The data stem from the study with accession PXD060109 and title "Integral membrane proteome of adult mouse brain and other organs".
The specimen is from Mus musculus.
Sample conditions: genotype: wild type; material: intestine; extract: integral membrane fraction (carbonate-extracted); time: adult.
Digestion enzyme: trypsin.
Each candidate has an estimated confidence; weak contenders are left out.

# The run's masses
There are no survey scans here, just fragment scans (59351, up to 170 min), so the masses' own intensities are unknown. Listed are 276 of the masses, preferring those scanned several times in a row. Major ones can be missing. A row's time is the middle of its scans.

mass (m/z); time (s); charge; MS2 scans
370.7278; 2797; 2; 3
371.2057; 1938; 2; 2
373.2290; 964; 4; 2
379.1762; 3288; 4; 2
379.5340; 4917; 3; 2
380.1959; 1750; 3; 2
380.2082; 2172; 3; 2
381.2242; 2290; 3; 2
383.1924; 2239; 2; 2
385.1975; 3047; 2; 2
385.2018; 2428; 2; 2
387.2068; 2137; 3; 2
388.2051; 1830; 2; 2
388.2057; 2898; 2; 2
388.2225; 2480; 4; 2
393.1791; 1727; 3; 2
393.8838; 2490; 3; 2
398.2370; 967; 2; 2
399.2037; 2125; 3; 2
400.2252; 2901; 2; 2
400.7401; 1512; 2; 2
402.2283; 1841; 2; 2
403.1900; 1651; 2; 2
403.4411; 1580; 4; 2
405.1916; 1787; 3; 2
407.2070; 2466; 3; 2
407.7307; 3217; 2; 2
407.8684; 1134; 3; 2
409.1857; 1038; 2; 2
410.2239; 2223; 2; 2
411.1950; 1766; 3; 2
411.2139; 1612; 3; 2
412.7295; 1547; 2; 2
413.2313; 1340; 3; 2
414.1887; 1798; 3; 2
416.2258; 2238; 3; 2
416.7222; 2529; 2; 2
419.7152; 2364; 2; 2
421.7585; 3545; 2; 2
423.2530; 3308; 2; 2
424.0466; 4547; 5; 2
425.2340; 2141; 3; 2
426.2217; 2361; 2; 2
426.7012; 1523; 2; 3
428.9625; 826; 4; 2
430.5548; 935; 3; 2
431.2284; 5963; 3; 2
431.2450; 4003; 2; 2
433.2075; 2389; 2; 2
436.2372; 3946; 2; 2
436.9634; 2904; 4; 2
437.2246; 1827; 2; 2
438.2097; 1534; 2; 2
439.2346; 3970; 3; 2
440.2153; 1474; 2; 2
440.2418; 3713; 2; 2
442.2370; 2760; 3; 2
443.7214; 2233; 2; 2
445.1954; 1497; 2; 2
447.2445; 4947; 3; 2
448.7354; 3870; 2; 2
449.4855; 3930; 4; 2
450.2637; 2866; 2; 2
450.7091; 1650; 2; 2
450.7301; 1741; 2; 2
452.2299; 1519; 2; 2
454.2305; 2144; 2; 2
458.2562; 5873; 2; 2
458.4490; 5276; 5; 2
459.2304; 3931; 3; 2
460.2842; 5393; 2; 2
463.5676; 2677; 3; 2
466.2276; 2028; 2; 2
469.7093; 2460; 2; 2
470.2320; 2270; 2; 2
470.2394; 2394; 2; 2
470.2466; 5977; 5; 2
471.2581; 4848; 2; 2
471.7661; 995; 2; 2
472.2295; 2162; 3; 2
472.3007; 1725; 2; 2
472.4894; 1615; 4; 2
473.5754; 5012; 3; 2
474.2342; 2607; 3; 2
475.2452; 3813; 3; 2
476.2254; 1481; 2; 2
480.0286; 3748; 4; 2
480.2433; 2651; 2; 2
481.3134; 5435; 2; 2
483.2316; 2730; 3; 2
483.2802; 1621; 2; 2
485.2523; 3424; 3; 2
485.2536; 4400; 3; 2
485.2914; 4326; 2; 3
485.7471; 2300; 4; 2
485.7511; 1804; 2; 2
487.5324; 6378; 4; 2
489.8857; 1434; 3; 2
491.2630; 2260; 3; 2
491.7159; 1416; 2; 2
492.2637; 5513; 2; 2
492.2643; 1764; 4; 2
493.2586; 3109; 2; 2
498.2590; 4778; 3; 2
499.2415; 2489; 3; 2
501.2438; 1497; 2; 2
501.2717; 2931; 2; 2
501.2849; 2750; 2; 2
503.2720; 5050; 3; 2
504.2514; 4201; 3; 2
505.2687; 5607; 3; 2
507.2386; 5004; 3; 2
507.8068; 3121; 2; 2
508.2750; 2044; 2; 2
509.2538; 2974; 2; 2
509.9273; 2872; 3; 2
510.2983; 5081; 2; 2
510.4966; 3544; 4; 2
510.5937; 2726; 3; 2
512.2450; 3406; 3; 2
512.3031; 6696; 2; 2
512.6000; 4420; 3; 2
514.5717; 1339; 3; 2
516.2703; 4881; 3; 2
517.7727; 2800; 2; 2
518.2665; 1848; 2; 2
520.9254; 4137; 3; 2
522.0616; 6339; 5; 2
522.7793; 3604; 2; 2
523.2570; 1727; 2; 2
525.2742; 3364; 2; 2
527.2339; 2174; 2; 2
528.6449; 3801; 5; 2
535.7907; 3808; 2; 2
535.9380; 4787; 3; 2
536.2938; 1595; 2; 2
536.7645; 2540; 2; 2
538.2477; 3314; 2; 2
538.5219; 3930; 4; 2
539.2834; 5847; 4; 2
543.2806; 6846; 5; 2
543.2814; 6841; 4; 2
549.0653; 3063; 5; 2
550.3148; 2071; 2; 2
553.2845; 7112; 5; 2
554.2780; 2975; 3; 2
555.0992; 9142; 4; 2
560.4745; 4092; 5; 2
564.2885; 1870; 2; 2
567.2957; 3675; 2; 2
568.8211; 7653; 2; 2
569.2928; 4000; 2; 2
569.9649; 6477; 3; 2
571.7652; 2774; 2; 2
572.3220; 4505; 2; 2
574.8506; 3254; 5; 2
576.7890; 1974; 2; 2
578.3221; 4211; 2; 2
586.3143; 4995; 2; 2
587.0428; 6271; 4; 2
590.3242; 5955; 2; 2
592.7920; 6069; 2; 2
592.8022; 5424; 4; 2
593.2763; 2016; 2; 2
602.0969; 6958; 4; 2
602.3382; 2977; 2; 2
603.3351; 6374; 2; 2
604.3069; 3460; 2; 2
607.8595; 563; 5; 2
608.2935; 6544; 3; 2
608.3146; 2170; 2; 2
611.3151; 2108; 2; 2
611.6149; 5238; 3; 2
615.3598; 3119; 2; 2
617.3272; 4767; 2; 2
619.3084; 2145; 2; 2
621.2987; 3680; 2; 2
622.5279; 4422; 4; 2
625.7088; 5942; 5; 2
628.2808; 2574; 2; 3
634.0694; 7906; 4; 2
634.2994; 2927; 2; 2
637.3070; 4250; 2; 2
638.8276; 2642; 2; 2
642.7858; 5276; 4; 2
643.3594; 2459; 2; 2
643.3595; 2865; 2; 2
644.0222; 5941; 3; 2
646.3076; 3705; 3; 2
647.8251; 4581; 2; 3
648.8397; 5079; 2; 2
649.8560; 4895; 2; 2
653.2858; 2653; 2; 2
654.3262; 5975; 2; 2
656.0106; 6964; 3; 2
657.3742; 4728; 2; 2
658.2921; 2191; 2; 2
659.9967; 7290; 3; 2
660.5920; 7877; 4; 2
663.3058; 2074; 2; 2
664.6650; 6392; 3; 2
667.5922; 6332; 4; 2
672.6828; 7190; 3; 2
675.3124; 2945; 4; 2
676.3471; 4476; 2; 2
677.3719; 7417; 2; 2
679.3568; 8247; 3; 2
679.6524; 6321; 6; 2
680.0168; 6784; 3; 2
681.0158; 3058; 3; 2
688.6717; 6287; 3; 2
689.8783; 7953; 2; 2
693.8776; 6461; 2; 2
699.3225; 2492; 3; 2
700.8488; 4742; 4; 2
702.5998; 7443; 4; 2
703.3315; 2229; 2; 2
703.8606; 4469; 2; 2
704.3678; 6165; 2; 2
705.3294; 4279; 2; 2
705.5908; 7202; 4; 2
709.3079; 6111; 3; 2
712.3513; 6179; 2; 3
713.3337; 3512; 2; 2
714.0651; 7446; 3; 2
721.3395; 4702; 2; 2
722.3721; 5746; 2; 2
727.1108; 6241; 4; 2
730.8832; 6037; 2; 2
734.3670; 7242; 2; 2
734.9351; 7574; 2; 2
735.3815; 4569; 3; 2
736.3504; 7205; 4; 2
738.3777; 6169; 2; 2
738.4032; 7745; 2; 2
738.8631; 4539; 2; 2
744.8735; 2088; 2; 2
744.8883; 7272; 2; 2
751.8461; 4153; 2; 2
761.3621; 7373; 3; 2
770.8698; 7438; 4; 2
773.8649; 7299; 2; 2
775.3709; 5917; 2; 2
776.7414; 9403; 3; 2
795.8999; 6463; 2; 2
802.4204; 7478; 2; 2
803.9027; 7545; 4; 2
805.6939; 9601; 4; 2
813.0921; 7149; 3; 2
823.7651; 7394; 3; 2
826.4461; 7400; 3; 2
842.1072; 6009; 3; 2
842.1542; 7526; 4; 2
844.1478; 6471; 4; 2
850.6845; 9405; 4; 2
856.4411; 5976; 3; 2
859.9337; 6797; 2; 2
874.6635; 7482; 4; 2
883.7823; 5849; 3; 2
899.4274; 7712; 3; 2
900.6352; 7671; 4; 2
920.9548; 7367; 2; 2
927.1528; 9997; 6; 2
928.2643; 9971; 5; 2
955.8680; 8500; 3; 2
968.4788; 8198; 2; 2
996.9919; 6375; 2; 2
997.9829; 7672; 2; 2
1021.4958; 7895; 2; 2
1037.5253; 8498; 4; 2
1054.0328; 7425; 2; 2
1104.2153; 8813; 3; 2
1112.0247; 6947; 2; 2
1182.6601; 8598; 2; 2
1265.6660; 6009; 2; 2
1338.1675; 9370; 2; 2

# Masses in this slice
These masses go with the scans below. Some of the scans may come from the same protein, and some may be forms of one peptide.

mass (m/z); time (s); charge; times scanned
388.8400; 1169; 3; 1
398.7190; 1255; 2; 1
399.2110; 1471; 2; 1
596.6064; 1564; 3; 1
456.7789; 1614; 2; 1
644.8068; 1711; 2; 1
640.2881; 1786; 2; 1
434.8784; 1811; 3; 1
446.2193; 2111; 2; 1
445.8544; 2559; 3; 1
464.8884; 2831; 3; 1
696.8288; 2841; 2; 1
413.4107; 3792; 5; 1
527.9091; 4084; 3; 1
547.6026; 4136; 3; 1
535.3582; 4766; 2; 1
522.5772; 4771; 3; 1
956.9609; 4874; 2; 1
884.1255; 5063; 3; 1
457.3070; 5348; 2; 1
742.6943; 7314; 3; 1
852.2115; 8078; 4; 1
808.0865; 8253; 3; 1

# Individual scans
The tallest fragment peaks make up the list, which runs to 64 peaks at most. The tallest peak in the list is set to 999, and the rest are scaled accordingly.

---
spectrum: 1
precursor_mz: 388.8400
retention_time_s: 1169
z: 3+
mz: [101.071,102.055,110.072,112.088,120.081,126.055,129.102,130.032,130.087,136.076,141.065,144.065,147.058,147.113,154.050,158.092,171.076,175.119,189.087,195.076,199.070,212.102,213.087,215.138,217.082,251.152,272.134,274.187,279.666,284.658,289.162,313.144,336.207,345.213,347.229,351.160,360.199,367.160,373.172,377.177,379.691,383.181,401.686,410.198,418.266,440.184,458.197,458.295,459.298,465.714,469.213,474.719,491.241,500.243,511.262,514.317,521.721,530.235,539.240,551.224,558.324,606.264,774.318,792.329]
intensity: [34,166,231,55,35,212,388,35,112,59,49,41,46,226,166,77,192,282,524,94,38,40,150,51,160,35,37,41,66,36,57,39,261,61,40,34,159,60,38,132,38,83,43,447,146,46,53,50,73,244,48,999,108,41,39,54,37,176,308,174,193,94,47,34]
Possible sequences:
1. SEEGRDMANR [very high]
From: Rho-related GTP-binding protein RhoC (Rhoc, Q62159)
Peaks accounted for: 102.06 (imm(E)); 112.09 (imm(R-NH3)); 158.09 (y1-NH3+); 175.12 (y1+); 189.09 (a2+); 199.07 (b2-H2O+); 217.08 (b2+); 272.13 (y2-NH3+); 289.16 (y2+); 360.20 (y3+); 373.17 (y6-NH3++); 401.69 (y7-NH3++); 410.20 (y7++); 458.20 (int EGRD); 465.71 (y8-H2O++); 474.72 (y8++); 491.24 (y4+); 530.24 (y9-H2O++); 539.24 (y9++); 606.26 (y5+)

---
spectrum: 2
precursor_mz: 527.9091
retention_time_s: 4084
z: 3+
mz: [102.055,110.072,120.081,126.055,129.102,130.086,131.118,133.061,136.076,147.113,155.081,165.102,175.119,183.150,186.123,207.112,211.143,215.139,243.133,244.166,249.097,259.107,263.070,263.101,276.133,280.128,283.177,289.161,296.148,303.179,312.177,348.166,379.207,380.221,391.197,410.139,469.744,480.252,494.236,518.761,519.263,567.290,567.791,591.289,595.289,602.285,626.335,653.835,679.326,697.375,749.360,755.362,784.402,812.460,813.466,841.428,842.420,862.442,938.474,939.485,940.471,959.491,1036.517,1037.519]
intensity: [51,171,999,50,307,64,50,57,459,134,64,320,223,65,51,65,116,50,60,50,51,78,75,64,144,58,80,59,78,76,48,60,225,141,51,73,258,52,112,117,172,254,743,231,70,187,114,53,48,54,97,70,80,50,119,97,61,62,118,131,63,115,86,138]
Possible sequences:
1. M[Oxidation]DFAYPGSANSLHR [very high]
From: Integrin beta-4 (Itgb4, A2A863)
Peaks accounted for: 110.07 (imm(H)); 120.08 (imm(F)); 136.08 (imm(Y)); 175.12 (y1+); 263.07 (b2+); 312.18 (y2+); 410.14 (b3+); 469.74 (y9++); 626.34 (y5+); 697.38 (y6+); 784.40 (y7+); 841.43 (y8+); 938.47 (y9+); 939.49 (y9+ isotope)

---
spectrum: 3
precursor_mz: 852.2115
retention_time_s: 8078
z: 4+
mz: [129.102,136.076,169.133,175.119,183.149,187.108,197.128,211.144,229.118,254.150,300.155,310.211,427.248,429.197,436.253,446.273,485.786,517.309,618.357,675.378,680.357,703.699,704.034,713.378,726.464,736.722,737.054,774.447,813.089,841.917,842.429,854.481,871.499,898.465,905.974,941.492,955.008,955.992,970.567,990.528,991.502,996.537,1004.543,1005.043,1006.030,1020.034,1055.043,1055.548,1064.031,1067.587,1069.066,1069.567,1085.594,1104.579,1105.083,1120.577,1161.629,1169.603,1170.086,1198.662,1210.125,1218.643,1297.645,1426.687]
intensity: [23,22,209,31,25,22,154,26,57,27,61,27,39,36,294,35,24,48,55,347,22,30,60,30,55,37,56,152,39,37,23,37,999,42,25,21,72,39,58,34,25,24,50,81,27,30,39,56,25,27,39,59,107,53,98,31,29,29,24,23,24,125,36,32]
Possible sequences:
1. VPLFIRPEDDDEKQLLVEAIDVPVGTATLGR [very high]
From: Integrin beta-4 (Itgb4, A2A863)
Peaks accounted for: 169.13 (a2+); 175.12 (y1+); 183.15 (int PL-CO); 197.13 (b2+); 211.14 (int PL); 229.12 (int VE); 254.15 (int PVG); 300.16 (int VEA); 310.21 (b3+); 427.25 (y9-H2O++); 429.20 (int EAID); 436.25 (y9++); 446.27 (y4+); 485.79 (y10++); 517.31 (y5+); 618.36 (y6+); 675.38 (y7+); 726.46 (b6+); 736.72 (b19+++); 737.05 (b19+++ isotope); 774.45 (y8+); 841.92 (b14++); 854.48 (y9-NH3+); 871.50 (y9+); 898.47 (b15++); 955.01 (b16++); 970.57 (y10+); 1004.54 (b17++); 1005.04 (b17++ isotope); 1067.59 (b9+); 1069.07 (b18++); 1069.57 (b18++ isotope); 1085.59 (y11+); 1104.58 (b19++); 1105.08 (b19++ isotope); 1210.13 (b21-NH3++); 1218.64 (b21++); 1297.65 (b11+); 1426.69 (b12+)

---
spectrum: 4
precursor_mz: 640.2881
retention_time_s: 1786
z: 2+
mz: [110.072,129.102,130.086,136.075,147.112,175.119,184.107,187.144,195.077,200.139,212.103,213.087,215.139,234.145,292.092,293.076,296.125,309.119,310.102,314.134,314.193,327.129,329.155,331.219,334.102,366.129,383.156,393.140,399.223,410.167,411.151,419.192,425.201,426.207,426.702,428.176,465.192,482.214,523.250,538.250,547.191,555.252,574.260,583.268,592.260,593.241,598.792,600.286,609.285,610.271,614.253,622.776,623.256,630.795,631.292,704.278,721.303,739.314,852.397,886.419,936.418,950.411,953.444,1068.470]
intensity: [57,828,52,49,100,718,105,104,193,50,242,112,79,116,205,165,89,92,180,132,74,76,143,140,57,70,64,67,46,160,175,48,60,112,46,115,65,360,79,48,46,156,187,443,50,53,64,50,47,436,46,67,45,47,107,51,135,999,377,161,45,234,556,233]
Possible sequences:
1. NPDTIEQC[Trioxidation]RR [high]
From: Endoplasmic reticulum-Golgi intermediate compartment protein 3 (Ergic3, Q9CQE7)
Peaks accounted for: 175.12 (y1+); 184.11 (a2+); 187.14 (int TI-CO); 195.08 (b2-NH3+); 212.10 (b2+); 213.09 (int PD); 215.14 (int TI); 296.13 (int PDT-H2O); 309.12 (b3-H2O+); 310.10 (b3-NH3+); 314.13 (int PDT); 314.19 (y2-NH3+); 327.13 (b3+); 331.22 (y2+); 410.17 (b4-H2O+); 411.15 (b4-NH3+); 426.70 (y6++); 428.18 (b4+); 482.21 (y3+); 523.25 (b5-H2O+); 574.26 (y9-H2O++); 583.27 (y9++); 592.26 (y4-H2O+); 593.24 (y4-NH3+); 610.27 (y4+); 721.30 (y5-H2O+); 739.31 (y5+); 852.40 (y6+); 936.42 (y7-NH3+); 953.44 (y7+); 1068.47 (y8+)

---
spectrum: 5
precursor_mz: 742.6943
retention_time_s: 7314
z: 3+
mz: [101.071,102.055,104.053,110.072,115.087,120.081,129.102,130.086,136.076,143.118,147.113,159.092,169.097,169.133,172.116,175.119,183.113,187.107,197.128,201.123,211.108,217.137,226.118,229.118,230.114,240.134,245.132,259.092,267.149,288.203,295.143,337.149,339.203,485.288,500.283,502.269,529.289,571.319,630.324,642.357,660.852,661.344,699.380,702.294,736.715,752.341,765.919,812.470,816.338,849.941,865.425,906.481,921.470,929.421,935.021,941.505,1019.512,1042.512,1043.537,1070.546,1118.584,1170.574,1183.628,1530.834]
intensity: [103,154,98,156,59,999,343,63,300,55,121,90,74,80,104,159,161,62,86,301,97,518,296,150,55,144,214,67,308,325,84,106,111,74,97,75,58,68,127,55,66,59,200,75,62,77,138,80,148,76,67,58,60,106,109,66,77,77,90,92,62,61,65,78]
Possible sequences:
1. MLLGYSVEYQLLNGGEM[Oxidation]HR [high]
From: Integrin beta-4 (Itgb4, A2A863)
Peaks accounted for: 101.07 (imm(Q)); 102.06 (imm(E)); 104.05 (imm(M)); 110.07 (imm(H)); 136.08 (imm(Y)); 175.12 (y1+); 217.14 (a2+); 230.11 (y3++); 245.13 (b2+); 702.29 (y6+); 752.34 (y7-CH4SO+); 816.34 (y7+); 865.43 (y8-CH4SO+); 929.42 (y8+); 1042.51 (y9+); 1170.57 (y10+)

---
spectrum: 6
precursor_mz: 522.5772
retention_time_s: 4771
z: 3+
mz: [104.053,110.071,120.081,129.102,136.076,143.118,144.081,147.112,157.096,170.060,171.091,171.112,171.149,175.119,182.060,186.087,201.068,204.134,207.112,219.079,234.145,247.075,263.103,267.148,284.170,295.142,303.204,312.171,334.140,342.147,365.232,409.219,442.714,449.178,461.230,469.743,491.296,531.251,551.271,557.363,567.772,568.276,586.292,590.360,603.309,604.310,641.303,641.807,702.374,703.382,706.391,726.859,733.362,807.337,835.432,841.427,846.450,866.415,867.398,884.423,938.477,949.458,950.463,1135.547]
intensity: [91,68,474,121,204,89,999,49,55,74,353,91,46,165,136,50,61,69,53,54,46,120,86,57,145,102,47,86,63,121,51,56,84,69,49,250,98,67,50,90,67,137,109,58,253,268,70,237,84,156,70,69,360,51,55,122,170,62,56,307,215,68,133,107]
Compared with scan 2, the neutral mass is about 16.00 Da lighter. Shared peaks include scan 2's y1+, y8+, y9+ and y9++. Shifted by that mass: that scan's b2+ to 247.08.
Possible sequences:
1. MDFAYPGSANSLHR [high]
From: Integrin beta-4 (Itgb4, A2A863)
Peaks accounted for: 104.05 (imm(M)); 110.07 (imm(H)); 120.08 (imm(F)); 136.08 (imm(Y)); 175.12 (y1+); 219.08 (a2+); 247.08 (b2+); 334.14 (int DFA); 461.23 (y9-NH3++); 469.74 (y9++); 551.27 (y10++); 841.43 (y8+); 938.48 (y9+)

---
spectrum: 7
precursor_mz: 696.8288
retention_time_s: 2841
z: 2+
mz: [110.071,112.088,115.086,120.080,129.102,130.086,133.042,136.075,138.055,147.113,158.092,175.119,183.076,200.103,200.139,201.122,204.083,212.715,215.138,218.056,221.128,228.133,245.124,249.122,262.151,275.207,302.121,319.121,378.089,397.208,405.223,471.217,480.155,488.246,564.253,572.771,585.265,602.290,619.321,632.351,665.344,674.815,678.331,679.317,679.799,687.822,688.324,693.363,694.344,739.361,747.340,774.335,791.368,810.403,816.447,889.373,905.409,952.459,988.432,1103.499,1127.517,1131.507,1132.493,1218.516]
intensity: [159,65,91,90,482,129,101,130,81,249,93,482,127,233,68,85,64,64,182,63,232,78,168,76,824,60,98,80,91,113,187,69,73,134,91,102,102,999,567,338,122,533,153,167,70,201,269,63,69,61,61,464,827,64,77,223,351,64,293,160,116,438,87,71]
Possible sequences:
1. TFRVDGDNPESR [very high]
From: Integrin beta-4 (Itgb4, A2A863)
Peaks accounted for: 112.09 (imm(R-NH3)); 120.08 (imm(F)); 158.09 (y1-NH3+); 175.12 (y1+); 221.13 (a2+); 245.12 (y2-NH3+); 249.12 (b2+); 262.15 (y2+); 405.22 (b3+); 471.22 (y4-NH3+); 488.25 (y4+); 564.25 (y10-NH3++); 572.77 (y10++); 585.27 (y5-NH3+); 602.29 (y5+); 619.32 (b5+); 687.82 (precursor-H2O++); 688.32 (precursor-H2O++ isotope); 774.34 (y7+); 791.37 (b7+); 889.37 (y8+); 905.41 (b8+); 988.43 (y9+); 1127.52 (y10-NH3+); 1131.51 (b10+)

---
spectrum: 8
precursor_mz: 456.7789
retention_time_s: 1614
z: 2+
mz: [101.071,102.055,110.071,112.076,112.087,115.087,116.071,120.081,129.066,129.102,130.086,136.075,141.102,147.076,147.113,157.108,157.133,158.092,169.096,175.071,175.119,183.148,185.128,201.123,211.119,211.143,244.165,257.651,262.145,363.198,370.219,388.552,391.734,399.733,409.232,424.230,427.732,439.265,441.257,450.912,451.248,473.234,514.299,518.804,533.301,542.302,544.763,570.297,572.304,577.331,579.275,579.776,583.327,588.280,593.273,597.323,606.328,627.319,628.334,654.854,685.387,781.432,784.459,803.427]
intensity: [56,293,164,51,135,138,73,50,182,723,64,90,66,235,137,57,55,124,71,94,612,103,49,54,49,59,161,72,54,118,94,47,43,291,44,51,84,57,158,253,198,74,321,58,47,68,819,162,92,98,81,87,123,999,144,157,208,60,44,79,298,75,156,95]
Possible sequences:
1. KVLVDNPK [high]
From: Integrin beta-4 (Itgb4, A2A863)
Peaks accounted for: 129.10 (y1-H2O+); 130.09 (y1-NH3+); 147.11 (y1+); 211.14 (b2-NH3+); 244.17 (y2+); 473.23 (y4+); 572.30 (y5+); 685.39 (y6+); 784.46 (y7+)
Likely also present: RAAAAEGARPLER [z=3] - 175.12 (y1+); 370.22 (b4+); 441.26 (b5+); 514.30 (y4+); 570.30 (b6+); 627.32 (b7+)

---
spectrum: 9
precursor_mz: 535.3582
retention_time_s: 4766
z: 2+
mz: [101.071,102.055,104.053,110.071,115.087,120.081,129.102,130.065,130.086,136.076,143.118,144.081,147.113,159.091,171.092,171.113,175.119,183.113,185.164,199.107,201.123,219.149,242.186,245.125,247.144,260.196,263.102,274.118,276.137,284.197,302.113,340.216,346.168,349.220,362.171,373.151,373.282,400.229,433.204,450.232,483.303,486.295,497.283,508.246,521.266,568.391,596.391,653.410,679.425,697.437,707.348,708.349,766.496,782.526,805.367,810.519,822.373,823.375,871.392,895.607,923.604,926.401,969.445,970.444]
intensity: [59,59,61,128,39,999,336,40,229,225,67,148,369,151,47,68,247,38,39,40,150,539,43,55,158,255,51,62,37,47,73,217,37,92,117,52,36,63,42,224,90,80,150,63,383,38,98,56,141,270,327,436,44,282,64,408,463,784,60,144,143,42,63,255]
Possible sequences:
1. RLVNITIIK [moderate]
From: Integrin beta-4 (Itgb4, A2A863), if the peptide is right
Peaks accounted for: 129.10 (y1-H2O+); 130.09 (y1-NH3+); 147.11 (y1+); 242.19 (y2-H2O+); 260.20 (y2+); 340.22 (b6-H2O++); 349.22 (b6++); 373.28 (y3+); 483.30 (b4+); 568.39 (a5+); 596.39 (b5+); 679.43 (b6-H2O+); 697.44 (b6+); 782.53 (a7+); 810.52 (b7+); 895.61 (a8+); 923.60 (b8+)
Likely also present: VFDWASTSR [z=2] - 175.12 (y1+); 247.14 (b2+); 362.17 (b3+); 450.23 (y4+); 521.27 (y5+); 707.35 (y6+); 822.37 (y7+); 969.45 (y8+)

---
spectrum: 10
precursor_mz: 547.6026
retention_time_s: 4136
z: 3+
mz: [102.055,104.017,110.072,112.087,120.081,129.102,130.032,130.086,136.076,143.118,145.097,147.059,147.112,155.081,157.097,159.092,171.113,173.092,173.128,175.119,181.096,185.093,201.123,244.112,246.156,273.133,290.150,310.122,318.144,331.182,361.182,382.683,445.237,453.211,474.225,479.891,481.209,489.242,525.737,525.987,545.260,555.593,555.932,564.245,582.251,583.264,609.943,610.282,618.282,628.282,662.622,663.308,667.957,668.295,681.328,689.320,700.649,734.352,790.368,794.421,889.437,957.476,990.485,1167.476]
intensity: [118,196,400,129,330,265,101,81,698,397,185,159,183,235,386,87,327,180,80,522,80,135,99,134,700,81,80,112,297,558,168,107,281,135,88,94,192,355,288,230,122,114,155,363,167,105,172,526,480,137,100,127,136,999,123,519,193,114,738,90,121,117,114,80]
Possible sequences:
1. VAPGYYTVTAEQDAR [very high]
From: Integrin beta-4 (Itgb4, A2A863)
Peaks accounted for: 102.06 (imm(E)); 112.09 (imm(R-NH3)); 136.08 (imm(Y)); 143.12 (a2+); 171.11 (b2+); 175.12 (y1+); 181.10 (y3++); 246.16 (y2+); 318.14 (int PGY); 361.18 (y3+); 481.21 (int PGYY); 489.24 (y4+); 582.25 (int PGYYT); 618.28 (y5+); 681.33 (int PGYYTV); 689.32 (y6+); 734.35 (b7-H2O+); 790.37 (y7+); 889.44 (y8+); 990.49 (y9+)

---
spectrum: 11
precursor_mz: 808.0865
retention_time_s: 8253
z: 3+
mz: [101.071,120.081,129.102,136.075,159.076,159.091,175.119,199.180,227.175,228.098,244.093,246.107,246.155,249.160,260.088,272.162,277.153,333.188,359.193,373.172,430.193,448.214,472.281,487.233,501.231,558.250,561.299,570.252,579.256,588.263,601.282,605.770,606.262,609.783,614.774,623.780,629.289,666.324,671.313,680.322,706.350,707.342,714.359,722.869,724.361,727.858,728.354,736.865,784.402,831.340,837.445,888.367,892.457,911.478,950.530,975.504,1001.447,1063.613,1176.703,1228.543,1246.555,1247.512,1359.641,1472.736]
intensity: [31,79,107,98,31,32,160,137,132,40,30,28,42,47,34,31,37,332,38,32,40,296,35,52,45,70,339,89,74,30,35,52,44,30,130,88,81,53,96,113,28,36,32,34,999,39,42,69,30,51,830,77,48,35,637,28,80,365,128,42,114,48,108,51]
Possible sequences:
1. ADKDQASDGLSSALLILYLDSAR [very high]
From: Extended synaptotagmin-2 (Esyt2, Q3TZZ7)
Peaks accounted for: 101.07 (imm(Q)); 136.08 (imm(Y)); 159.08 (a2+); 175.12 (y1+); 199.18 (int LL-CO); 227.18 (int LL); 228.10 (int SSA-H2O); 244.09 (int DQ); 246.11 (int SSA); 246.16 (y2+); 249.16 (int LY-CO); 260.09 (int SDG); 272.16 (int SAL); 277.15 (int LY); 333.19 (y3+); 359.19 (int LSSA); 373.17 (int SDGL); 430.19 (b4+); 448.21 (y4+); 501.23 (b10++); 558.25 (b5+); 561.30 (y5+); 579.26 (b12-H2O++); 588.26 (b12++); 614.77 (b13-H2O++); 623.78 (b13++); 629.29 (b6+); 671.31 (b14-H2O++); 680.32 (b14++); 706.35 (y6-H2O+); 707.34 (y6-NH3+); 724.36 (y6+); 727.86 (b15-H2O++); 728.35 (b15-NH3++); 736.87 (b15++); 784.40 (b16-H2O++); 831.34 (b8+); 837.45 (y7+); 888.37 (b9+); 950.53 (y8+); 1001.45 (b10+); 1063.61 (y9+); 1176.70 (y10+); 1228.54 (b13-H2O+); 1246.56 (b13+); 1359.64 (b14+)

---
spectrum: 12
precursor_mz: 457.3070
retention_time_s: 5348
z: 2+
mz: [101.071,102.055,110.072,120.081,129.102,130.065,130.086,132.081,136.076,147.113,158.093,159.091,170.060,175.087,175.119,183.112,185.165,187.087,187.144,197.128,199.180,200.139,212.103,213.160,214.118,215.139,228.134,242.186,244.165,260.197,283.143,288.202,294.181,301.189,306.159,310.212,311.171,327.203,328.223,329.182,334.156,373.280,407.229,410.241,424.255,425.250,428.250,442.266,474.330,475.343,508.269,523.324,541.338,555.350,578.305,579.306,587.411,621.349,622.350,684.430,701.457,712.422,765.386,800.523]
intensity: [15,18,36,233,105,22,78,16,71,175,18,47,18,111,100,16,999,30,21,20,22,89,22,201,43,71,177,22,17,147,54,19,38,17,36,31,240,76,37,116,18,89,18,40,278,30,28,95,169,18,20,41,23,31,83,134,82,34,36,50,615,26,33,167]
Possible sequences:
1. LVNITIIK [very high]
From: Integrin beta-4 (Itgb4, A2A863) (or a close relative)
Peaks accounted for: 129.10 (y1-H2O+); 130.09 (y1-NH3+); 147.11 (y1+); 185.17 (a2+); 187.14 (int IT-CO); 197.13 (int IT-H2O); 200.14 (int NI-CO); 213.16 (b2+); 214.12 (int VN); 215.14 (int IT); 228.13 (int NI); 242.19 (y2-H2O+); 260.20 (y2+); 310.21 (int ITI-H2O); 311.17 (int NIT-H2O); 327.20 (b3+); 328.22 (int ITI); 329.18 (int NIT); 373.28 (y3+); 428.25 (int VNIT); 442.27 (int NITI); 474.33 (y4+); 523.32 (b5-H2O+); 541.34 (b5+); 587.41 (y5+); 684.43 (y6-NH3+); 701.46 (y6+); 800.52 (y7+)

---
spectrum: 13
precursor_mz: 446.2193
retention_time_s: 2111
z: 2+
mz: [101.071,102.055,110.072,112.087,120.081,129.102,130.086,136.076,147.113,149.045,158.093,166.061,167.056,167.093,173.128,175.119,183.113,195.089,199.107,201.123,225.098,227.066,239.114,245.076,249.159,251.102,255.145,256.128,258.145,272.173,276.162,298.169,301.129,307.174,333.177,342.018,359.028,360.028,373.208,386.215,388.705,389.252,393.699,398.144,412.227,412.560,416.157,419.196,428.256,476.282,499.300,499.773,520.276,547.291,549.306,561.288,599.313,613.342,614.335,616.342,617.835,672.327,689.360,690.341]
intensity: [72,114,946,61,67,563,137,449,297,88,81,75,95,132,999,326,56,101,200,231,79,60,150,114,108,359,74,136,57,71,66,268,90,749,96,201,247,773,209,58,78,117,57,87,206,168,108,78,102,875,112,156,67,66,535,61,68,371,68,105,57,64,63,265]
Possible sequences:
1. DYHSLTR [very high]
From: Integrin beta-4 (Itgb4, A2A863)
Peaks accounted for: 110.07 (imm(H)); 112.09 (imm(R-NH3)); 136.08 (imm(Y)); 158.09 (y1-NH3+); 175.12 (y1+); 251.10 (a2+); 298.17 (y5-H2O++); 307.17 (y5++); 388.71 (y6++); 389.25 (y3+); 398.14 (b3-H2O+); 416.16 (b3+); 476.28 (y4+); 613.34 (y5+)

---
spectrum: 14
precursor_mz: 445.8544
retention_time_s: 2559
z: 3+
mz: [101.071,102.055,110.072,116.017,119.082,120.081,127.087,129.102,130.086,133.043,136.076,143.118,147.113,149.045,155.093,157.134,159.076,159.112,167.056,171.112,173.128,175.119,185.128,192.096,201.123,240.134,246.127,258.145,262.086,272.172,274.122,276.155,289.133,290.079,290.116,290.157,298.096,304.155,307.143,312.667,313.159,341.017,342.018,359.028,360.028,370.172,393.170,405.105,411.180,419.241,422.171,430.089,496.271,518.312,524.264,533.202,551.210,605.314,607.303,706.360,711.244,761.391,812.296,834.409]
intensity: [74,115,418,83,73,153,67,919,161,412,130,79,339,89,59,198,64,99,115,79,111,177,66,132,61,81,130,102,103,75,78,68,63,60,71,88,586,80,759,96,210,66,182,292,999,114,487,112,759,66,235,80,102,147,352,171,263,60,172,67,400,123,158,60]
Possible sequences:
1. HC[Carbamidomethyl]LLTC[Carbamidomethyl]EDC[Carbamidomethyl]K [very high]
From: OCIA domain-containing protein 2 (Ociad2, Q9D8W7)
Peaks accounted for: 102.06 (imm(E)); 110.07 (imm(H)); 129.10 (y1-H2O+); 130.09 (y1-NH3+); 133.04 (imm(C(cam))); 147.11 (y1+); 246.13 (int C[Carbamidomethyl]L-CO); 262.09 (int TC[Carbamidomethyl]); 274.12 (int C[Carbamidomethyl]L); 289.13 (y2-H2O+); 290.08 (int C[Carbamidomethyl]E); 290.12 (y2-NH3+); 298.10 (b2+); 304.16 (b5-H2O++); 307.14 (y2+); 313.16 (b5++); 405.11 (int C[Carbamidomethyl]ED); 411.18 (b3+); 422.17 (y3+); 496.27 (a4+); 524.26 (b4+); 533.20 (y4-H2O+); 551.21 (y4+); 607.30 (b5-H2O+); 711.24 (y5+); 812.30 (y6+)

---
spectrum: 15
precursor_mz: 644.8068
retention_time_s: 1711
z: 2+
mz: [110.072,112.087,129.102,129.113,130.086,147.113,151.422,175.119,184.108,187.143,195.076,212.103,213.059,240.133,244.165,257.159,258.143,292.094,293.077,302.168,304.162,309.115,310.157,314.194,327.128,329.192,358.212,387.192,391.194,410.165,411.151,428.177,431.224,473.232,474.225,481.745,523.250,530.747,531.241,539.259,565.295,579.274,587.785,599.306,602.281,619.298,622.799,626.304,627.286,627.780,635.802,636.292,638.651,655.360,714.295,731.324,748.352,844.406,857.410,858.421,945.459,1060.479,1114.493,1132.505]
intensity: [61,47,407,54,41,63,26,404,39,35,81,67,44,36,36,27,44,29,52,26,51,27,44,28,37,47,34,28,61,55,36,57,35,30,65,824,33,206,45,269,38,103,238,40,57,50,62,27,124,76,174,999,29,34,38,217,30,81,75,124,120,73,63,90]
Compared with scan 4, this peptide measures about 9.04 Da heavier. Recurring here: that scan's b2+, b3+, b4+ and y1+. Moved by the same mass, divided by the ion's charge: that scan's y5+ to 748.35, y6++ to 431.22, y9++ to 587.79.
Possible sequences:
1. NPDTIEQC[Carbamidomethyl]RR [very high]
From: Endoplasmic reticulum-Golgi intermediate compartment protein 3 (Ergic3, Q9CQE7)
Peaks accounted for: 112.09 (imm(R-NH3)); 129.11 (imm(R)); 175.12 (y1+); 184.11 (a2+); 195.08 (b2-NH3+); 212.10 (b2+); 314.19 (y2-NH3+); 327.13 (b3+); 410.17 (b4-H2O+); 411.15 (b4-NH3+); 428.18 (b4+); 431.22 (y6++); 473.23 (y7-NH3++); 474.23 (y3-NH3+); 481.75 (y7++); 523.25 (b5-H2O+); 530.75 (y8-NH3++); 539.26 (y8++); 579.27 (y9-NH3++); 587.79 (y9++); 602.28 (y4-NH3+); 635.80 (precursor-H2O++); 636.29 (precursor-NH3++); 731.32 (y5-NH3+); 748.35 (y5+); 844.41 (y6-NH3+); 945.46 (y7-NH3+); 1060.48 (y8-NH3+); 1114.49 (b9+)

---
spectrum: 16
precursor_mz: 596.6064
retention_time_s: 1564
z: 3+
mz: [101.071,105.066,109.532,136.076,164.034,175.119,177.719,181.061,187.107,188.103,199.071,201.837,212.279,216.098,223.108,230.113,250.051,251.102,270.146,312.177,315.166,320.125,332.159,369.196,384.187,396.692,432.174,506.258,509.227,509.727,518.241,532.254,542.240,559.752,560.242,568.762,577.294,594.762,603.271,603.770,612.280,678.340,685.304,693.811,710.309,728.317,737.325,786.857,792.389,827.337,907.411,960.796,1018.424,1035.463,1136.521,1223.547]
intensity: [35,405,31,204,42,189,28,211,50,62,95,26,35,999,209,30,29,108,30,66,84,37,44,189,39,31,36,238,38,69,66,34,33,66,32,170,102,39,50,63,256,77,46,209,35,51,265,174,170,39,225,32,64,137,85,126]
Possible sequences:
1. SQVSYSTQDNTAHGHR [very high]
From: Integrin beta-4 (Itgb4, A2A863)
Peaks accounted for: 101.07 (imm(Q)); 136.08 (imm(Y)); 175.12 (y1+); 187.11 (int VS); 188.10 (a2+); 199.07 (b2-NH3+); 216.10 (b2+); 223.11 (int SY-CO); 230.11 (int TQ); 251.10 (int SY); 312.18 (y2+); 315.17 (b3+); 369.20 (y3+); 384.19 (b4-H2O+); 396.69 (y7++); 432.17 (int STQD); 506.26 (y4+); 509.23 (y9-H2O++); 509.73 (y9-NH3++); 518.24 (y9++); 559.75 (y10-H2O++); 568.76 (y10++); 577.29 (y5+); 603.27 (y11-H2O++); 603.77 (y11-NH3++); 612.28 (y11++); 678.34 (y6+); 685.30 (y12-NH3++); 693.81 (y12++); 710.31 (b13++); 728.32 (y13-H2O++); 737.33 (y13++); 786.86 (y14++); 792.39 (y7+); 907.41 (y8+); 1035.46 (y9+); 1136.52 (y10+); 1223.55 (y11+)

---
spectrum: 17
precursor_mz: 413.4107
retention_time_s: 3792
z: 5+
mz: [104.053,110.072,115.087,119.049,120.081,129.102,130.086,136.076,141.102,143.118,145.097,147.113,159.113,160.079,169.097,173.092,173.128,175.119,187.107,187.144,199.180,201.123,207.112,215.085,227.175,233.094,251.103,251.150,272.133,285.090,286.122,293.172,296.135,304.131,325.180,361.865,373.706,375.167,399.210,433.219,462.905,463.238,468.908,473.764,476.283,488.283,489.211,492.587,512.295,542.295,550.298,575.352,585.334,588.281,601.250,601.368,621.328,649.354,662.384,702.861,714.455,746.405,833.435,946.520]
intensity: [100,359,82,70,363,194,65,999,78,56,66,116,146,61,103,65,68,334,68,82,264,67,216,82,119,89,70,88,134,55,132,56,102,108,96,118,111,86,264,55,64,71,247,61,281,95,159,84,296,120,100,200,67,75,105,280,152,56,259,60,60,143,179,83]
Possible sequences:
1. MTAANVAYGTHLSPHLSHR [very high]
From: Integrin beta-4 (Itgb4, A2A863)
Peaks accounted for: 104.05 (imm(M)); 110.07 (imm(H)); 136.08 (imm(Y)); 145.10 (int TA-CO); 173.09 (int TA); 173.13 (int LS-CO); 175.12 (y1+); 201.12 (int LS); 215.09 (b2-H2O+); 233.09 (b2+); 251.15 (int HL); 286.12 (b3-H2O+); 296.14 (int GTH); 304.13 (b3+); 325.18 (y5++); 361.87 (y9+++); 373.71 (y6++); 375.17 (b4+); 399.21 (y3+); 468.91 (y12+++); 473.76 (y8++); 489.21 (b5+); 492.59 (y13+++); 512.30 (y4+); 542.30 (y9++); 588.28 (b6+); 621.33 (y11++); 649.35 (y5+); 702.86 (y12++); 746.41 (y6+); 833.44 (y7+); 946.52 (y8+)

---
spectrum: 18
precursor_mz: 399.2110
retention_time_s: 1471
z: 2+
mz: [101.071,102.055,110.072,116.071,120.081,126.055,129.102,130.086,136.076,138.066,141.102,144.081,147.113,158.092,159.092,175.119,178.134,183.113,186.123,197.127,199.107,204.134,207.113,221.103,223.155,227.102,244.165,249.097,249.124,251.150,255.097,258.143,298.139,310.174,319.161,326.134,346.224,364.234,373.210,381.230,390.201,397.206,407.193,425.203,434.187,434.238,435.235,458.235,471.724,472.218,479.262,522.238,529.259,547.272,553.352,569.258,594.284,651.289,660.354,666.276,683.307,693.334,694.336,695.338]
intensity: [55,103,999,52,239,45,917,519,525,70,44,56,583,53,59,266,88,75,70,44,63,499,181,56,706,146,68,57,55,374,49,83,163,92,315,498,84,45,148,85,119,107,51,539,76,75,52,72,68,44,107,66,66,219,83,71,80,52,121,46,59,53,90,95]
Possible sequences:
1. HILDN[Deamidated]GK [very high]
From: Integrin beta-4 (Itgb4, A2A863)
Peaks accounted for: 110.07 (imm(H)); 129.10 (y1-H2O+); 130.09 (y1-NH3+); 147.11 (y1+); 186.12 (y2-H2O+); 204.13 (y2+); 223.16 (a2+); 251.15 (b2+); 319.16 (y3+); 346.22 (b3-H2O+); 364.23 (b3+); 434.19 (y4+); 479.26 (b4+); 529.26 (y5-H2O+); 547.27 (y5+); 594.28 (b5+); 660.35 (y6+)

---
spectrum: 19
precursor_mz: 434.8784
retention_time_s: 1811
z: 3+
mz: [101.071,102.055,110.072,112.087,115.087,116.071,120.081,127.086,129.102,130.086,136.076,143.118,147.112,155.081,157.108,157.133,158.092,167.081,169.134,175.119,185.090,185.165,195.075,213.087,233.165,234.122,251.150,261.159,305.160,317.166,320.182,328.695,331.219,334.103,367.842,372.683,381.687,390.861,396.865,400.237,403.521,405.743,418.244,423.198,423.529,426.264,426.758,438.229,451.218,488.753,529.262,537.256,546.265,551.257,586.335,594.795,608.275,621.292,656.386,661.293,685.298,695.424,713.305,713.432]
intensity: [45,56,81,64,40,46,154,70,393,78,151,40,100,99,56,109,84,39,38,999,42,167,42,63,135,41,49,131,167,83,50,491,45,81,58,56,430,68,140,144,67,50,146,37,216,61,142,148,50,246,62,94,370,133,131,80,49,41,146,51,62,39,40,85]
Compared with scan 15, the neutral mass is about 14.01 Da heavier. The peaks in common include that scan's y1+. Moved by the same mass, divided by the ion's charge: that scan's y6++ to 438.23, y7++ to 488.75, y8++ to 546.27, y9++ to 594.80.
Possible sequences:
1. NPDTIEQC[Propionamide]RR [moderate]
From: Endoplasmic reticulum-Golgi intermediate compartment protein 3 (Ergic3, Q9CQE7), if the peptide is right
Peaks accounted for: 101.07 (imm(Q)); 102.06 (imm(E)); 112.09 (imm(R-NH3)); 157.11 (y1-H2O+); 158.09 (y1-NH3+); 175.12 (y1+); 195.08 (b2-NH3+); 317.17 (y4++); 331.22 (y2+); 372.68 (y5-H2O++); 381.69 (y5++); 396.87 (y9+++); 438.23 (y6++); 488.75 (y7++); 537.26 (y8-H2O++); 546.27 (y8++); 594.80 (y9++)

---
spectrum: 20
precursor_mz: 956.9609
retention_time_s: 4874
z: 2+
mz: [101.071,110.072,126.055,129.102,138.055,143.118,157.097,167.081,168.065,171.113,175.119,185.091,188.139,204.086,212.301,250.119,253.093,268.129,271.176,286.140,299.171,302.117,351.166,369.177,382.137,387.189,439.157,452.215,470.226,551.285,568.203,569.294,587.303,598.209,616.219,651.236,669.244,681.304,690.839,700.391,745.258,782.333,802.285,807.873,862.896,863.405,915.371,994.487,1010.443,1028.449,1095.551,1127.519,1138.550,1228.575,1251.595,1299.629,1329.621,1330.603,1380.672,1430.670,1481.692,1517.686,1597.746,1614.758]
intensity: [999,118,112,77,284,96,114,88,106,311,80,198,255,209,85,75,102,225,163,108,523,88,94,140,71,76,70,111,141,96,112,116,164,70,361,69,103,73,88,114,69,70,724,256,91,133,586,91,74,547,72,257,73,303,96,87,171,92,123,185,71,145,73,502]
Possible sequences:
1. LGQPSTTTVILGEHDETD [very high]
From: Integrin beta-4 (Itgb4, A2A863)
Peaks accounted for: 101.07 (imm(Q)); 110.07 (imm(H)); 143.12 (a2+); 157.10 (int PS-CO); 167.08 (int PS-H2O); 171.11 (b2+); 185.09 (int PS); 253.09 (int HD); 268.13 (int PST-H2O); 271.18 (a3+); 286.14 (int PST); 299.17 (b3+); 382.14 (int EHD); 387.19 (int PSTT); 439.16 (int GEHD); 587.30 (int PSTTTV); 598.21 (y5-H2O+); 616.22 (y5+); 745.26 (y6+); 802.29 (y7+); 807.87 (y15++); 862.90 (y16-H2O++); 863.41 (y16-NH3++); 915.37 (y8+); 1010.44 (y9-H2O+); 1028.45 (y9+); 1127.52 (y10+); 1228.58 (y11+); 1329.62 (y12+); 1430.67 (y13+); 1517.69 (y14+); 1614.76 (y15+)

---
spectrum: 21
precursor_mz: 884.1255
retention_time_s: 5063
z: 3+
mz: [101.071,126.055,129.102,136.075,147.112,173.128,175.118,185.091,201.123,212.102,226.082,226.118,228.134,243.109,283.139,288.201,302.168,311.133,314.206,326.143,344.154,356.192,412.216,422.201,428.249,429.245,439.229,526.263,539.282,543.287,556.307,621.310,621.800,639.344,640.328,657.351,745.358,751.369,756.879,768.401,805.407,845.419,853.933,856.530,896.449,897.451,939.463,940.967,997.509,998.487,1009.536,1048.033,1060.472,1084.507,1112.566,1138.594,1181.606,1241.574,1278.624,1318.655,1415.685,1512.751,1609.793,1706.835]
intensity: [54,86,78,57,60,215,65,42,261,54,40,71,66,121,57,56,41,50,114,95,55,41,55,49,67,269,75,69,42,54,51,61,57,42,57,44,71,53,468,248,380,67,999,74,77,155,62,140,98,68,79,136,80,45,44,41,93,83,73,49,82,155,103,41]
Possible sequences:
1. SLINQTLSSPPPPHGDLGAPQNPNAK [very high]
From: Integrin beta-4 (Itgb4, A2A863)
Peaks accounted for: 101.07 (imm(Q)); 129.10 (y1-H2O+); 147.11 (y1+); 173.13 (a2+); 185.09 (int SP); 201.12 (b2+); 212.10 (int NP); 226.12 (int PQ); 228.13 (int IN); 243.11 (int NQ); 283.14 (int PNA); 302.17 (int TLS); 314.21 (b3+); 326.14 (int NPN); 344.15 (int NQT); 356.19 (int INQ); 412.22 (y4-NH3+); 428.25 (b4+); 429.25 (y4+); 526.26 (y5-NH3+); 539.28 (b5-NH3+); 543.29 (y5+); 556.31 (b5+); 639.34 (b6-H2O+); 640.33 (b6-NH3+); 657.35 (b6+); 751.37 (y7-NH3+); 756.88 (y15++); 768.40 (y7+); 805.41 (y16++); 845.42 (y17-NH3++); 853.93 (y17++); 896.45 (y9+); 897.45 (y18++); 940.97 (y19++); 997.51 (y20++); 1009.54 (y10+); 1048.03 (y21++); 1138.59 (b11+); 1181.61 (y12+); 1318.66 (y13+); 1415.69 (y14+); 1512.75 (y15+); 1609.79 (y16+); 1706.84 (y17+)

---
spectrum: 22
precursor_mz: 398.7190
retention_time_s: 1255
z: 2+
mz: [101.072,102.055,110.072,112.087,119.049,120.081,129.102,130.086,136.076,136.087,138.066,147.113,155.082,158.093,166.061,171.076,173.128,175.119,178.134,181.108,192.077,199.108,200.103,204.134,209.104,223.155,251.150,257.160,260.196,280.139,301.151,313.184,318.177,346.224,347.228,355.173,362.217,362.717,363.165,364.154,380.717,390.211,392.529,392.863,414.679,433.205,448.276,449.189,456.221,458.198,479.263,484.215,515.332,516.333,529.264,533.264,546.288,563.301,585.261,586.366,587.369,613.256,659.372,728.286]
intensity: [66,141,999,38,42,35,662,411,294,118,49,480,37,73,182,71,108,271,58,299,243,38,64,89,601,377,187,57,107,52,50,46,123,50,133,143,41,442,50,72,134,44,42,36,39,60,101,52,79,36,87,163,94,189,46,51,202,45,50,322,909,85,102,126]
Compared with scan 18, this peptide measures about 0.98 Da lighter. Shared peaks include scan 18's b2+, b4+, y1+ and y2+. Moved by the same mass: that scan's y3+ to 318.18, y4+ to 433.21, y5+ to 546.29, y6+ to 659.37.
Possible sequences:
1. HILDNGK [very high]
From: Integrin beta-4 (Itgb4, A2A863)
Peaks accounted for: 110.07 (imm(H)); 129.10 (y1-H2O+); 130.09 (y1-NH3+); 147.11 (y1+); 204.13 (y2+); 223.16 (a2+); 251.15 (b2+); 301.15 (y3-NH3+); 318.18 (y3+); 346.22 (b3-H2O+); 433.21 (y4+); 479.26 (b4+); 529.26 (y5-NH3+); 546.29 (y5+); 659.37 (y6+)

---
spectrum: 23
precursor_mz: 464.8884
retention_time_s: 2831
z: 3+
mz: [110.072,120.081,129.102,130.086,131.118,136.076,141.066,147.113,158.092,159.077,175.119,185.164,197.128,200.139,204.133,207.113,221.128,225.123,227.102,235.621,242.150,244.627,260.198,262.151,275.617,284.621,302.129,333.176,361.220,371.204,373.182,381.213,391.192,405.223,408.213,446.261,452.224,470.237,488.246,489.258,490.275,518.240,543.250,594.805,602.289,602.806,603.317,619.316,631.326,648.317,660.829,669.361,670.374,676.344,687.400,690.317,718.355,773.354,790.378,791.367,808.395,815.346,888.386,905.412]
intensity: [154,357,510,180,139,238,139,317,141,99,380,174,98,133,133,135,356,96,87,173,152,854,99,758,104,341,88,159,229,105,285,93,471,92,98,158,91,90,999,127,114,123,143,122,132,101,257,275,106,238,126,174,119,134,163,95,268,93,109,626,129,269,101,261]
The same neutral mass as scan 7, at another charge and at about the same time. Shared peaks include that scan's b3+, b5+, b7+, b8+, y1+, y2+, y4+ and y5+.
Possible sequences:
1. TFRVDGDNPESR [very high]
From: Integrin beta-4 (Itgb4, A2A863)
Peaks accounted for: 120.08 (imm(F)); 158.09 (y1-NH3+); 175.12 (y1+); 221.13 (a2+); 227.10 (int PE); 235.62 (y4-H2O++); 244.63 (y4++); 262.15 (y2+); 373.18 (y3-H2O+); 391.19 (y3+); 405.22 (b3+); 470.24 (y4-H2O+); 488.25 (y4+); 602.29 (y5+); 619.32 (b5+); 676.34 (b6+); 773.35 (b7-H2O+); 791.37 (b7+); 888.39 (b8-NH3+); 905.41 (b8+)
Likely also present: KQNM[Oxidation]ILSDEAVK [z=3] - 147.11 (y1+); 371.20 (b3+); 446.26 (y4+); 518.24 (b4+); 631.33 (b5+); 648.32 (y6+)

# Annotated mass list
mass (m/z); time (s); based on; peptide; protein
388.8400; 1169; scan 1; SEEGRDMANR; Rhoc
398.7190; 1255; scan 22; HILDNGK; Itgb4
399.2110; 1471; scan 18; HILDN[Deamidated]GK; Itgb4
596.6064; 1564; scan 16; SQVSYSTQDNTAHGHR; Itgb4
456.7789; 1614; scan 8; KVLVDNPK; Itgb4
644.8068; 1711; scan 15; NPDTIEQC[Carbamidomethyl]RR; Ergic3
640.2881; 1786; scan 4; NPDTIEQC[Trioxidation]RR; Ergic3
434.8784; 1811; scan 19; NPDTIEQC[Propionamide]RR (uncertain); Ergic3, if the peptide is right
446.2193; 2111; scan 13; DYHSLTR; Itgb4
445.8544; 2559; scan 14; HC[Carbamidomethyl]LLTC[Carbamidomethyl]EDC[Carbamidomethyl]K; Ociad2
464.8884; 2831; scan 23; TFRVDGDNPESR; Itgb4
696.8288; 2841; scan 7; TFRVDGDNPESR; Itgb4
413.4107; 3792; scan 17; MTAANVAYGTHLSPHLSHR; Itgb4
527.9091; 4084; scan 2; M[Oxidation]DFAYPGSANSLHR; Itgb4
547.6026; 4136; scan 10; VAPGYYTVTAEQDAR; Itgb4
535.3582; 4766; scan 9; RLVNITIIK (uncertain); Itgb4, if the peptide is right
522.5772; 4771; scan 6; MDFAYPGSANSLHR; Itgb4
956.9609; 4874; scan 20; LGQPSTTTVILGEHDETD; Itgb4
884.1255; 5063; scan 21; SLINQTLSSPPPPHGDLGAPQNPNAK; Itgb4
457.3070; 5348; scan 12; LVNITIIK; Itgb4 (or a close relative)
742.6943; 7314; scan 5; MLLGYSVEYQLLNGGEM[Oxidation]HR; Itgb4
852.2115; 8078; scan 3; VPLFIRPEDDDEKQLLVEAIDVPVGTATLGR; Itgb4
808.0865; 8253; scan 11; ADKDQASDGLSSALLILYLDSAR; Esyt2

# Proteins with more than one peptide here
- Scans 2, 3, 5, 6, 7, 8, 10, 12, 13, 16, 17, 18, 20, 21, 22 and 23: 13 peptides of Integrin beta-4 (Itgb4, A2A863). These scans cover residues 918-932, 948-978, 980-987, 1017-1039, 1094-1111, 1113-1138, 1274-1281, 1444-1476, 1487-1493, 1552-1570 and 1685-1696 of its 1818 residues. 1 of the peptides could also come from a close relative. Scan 9 may belong here too.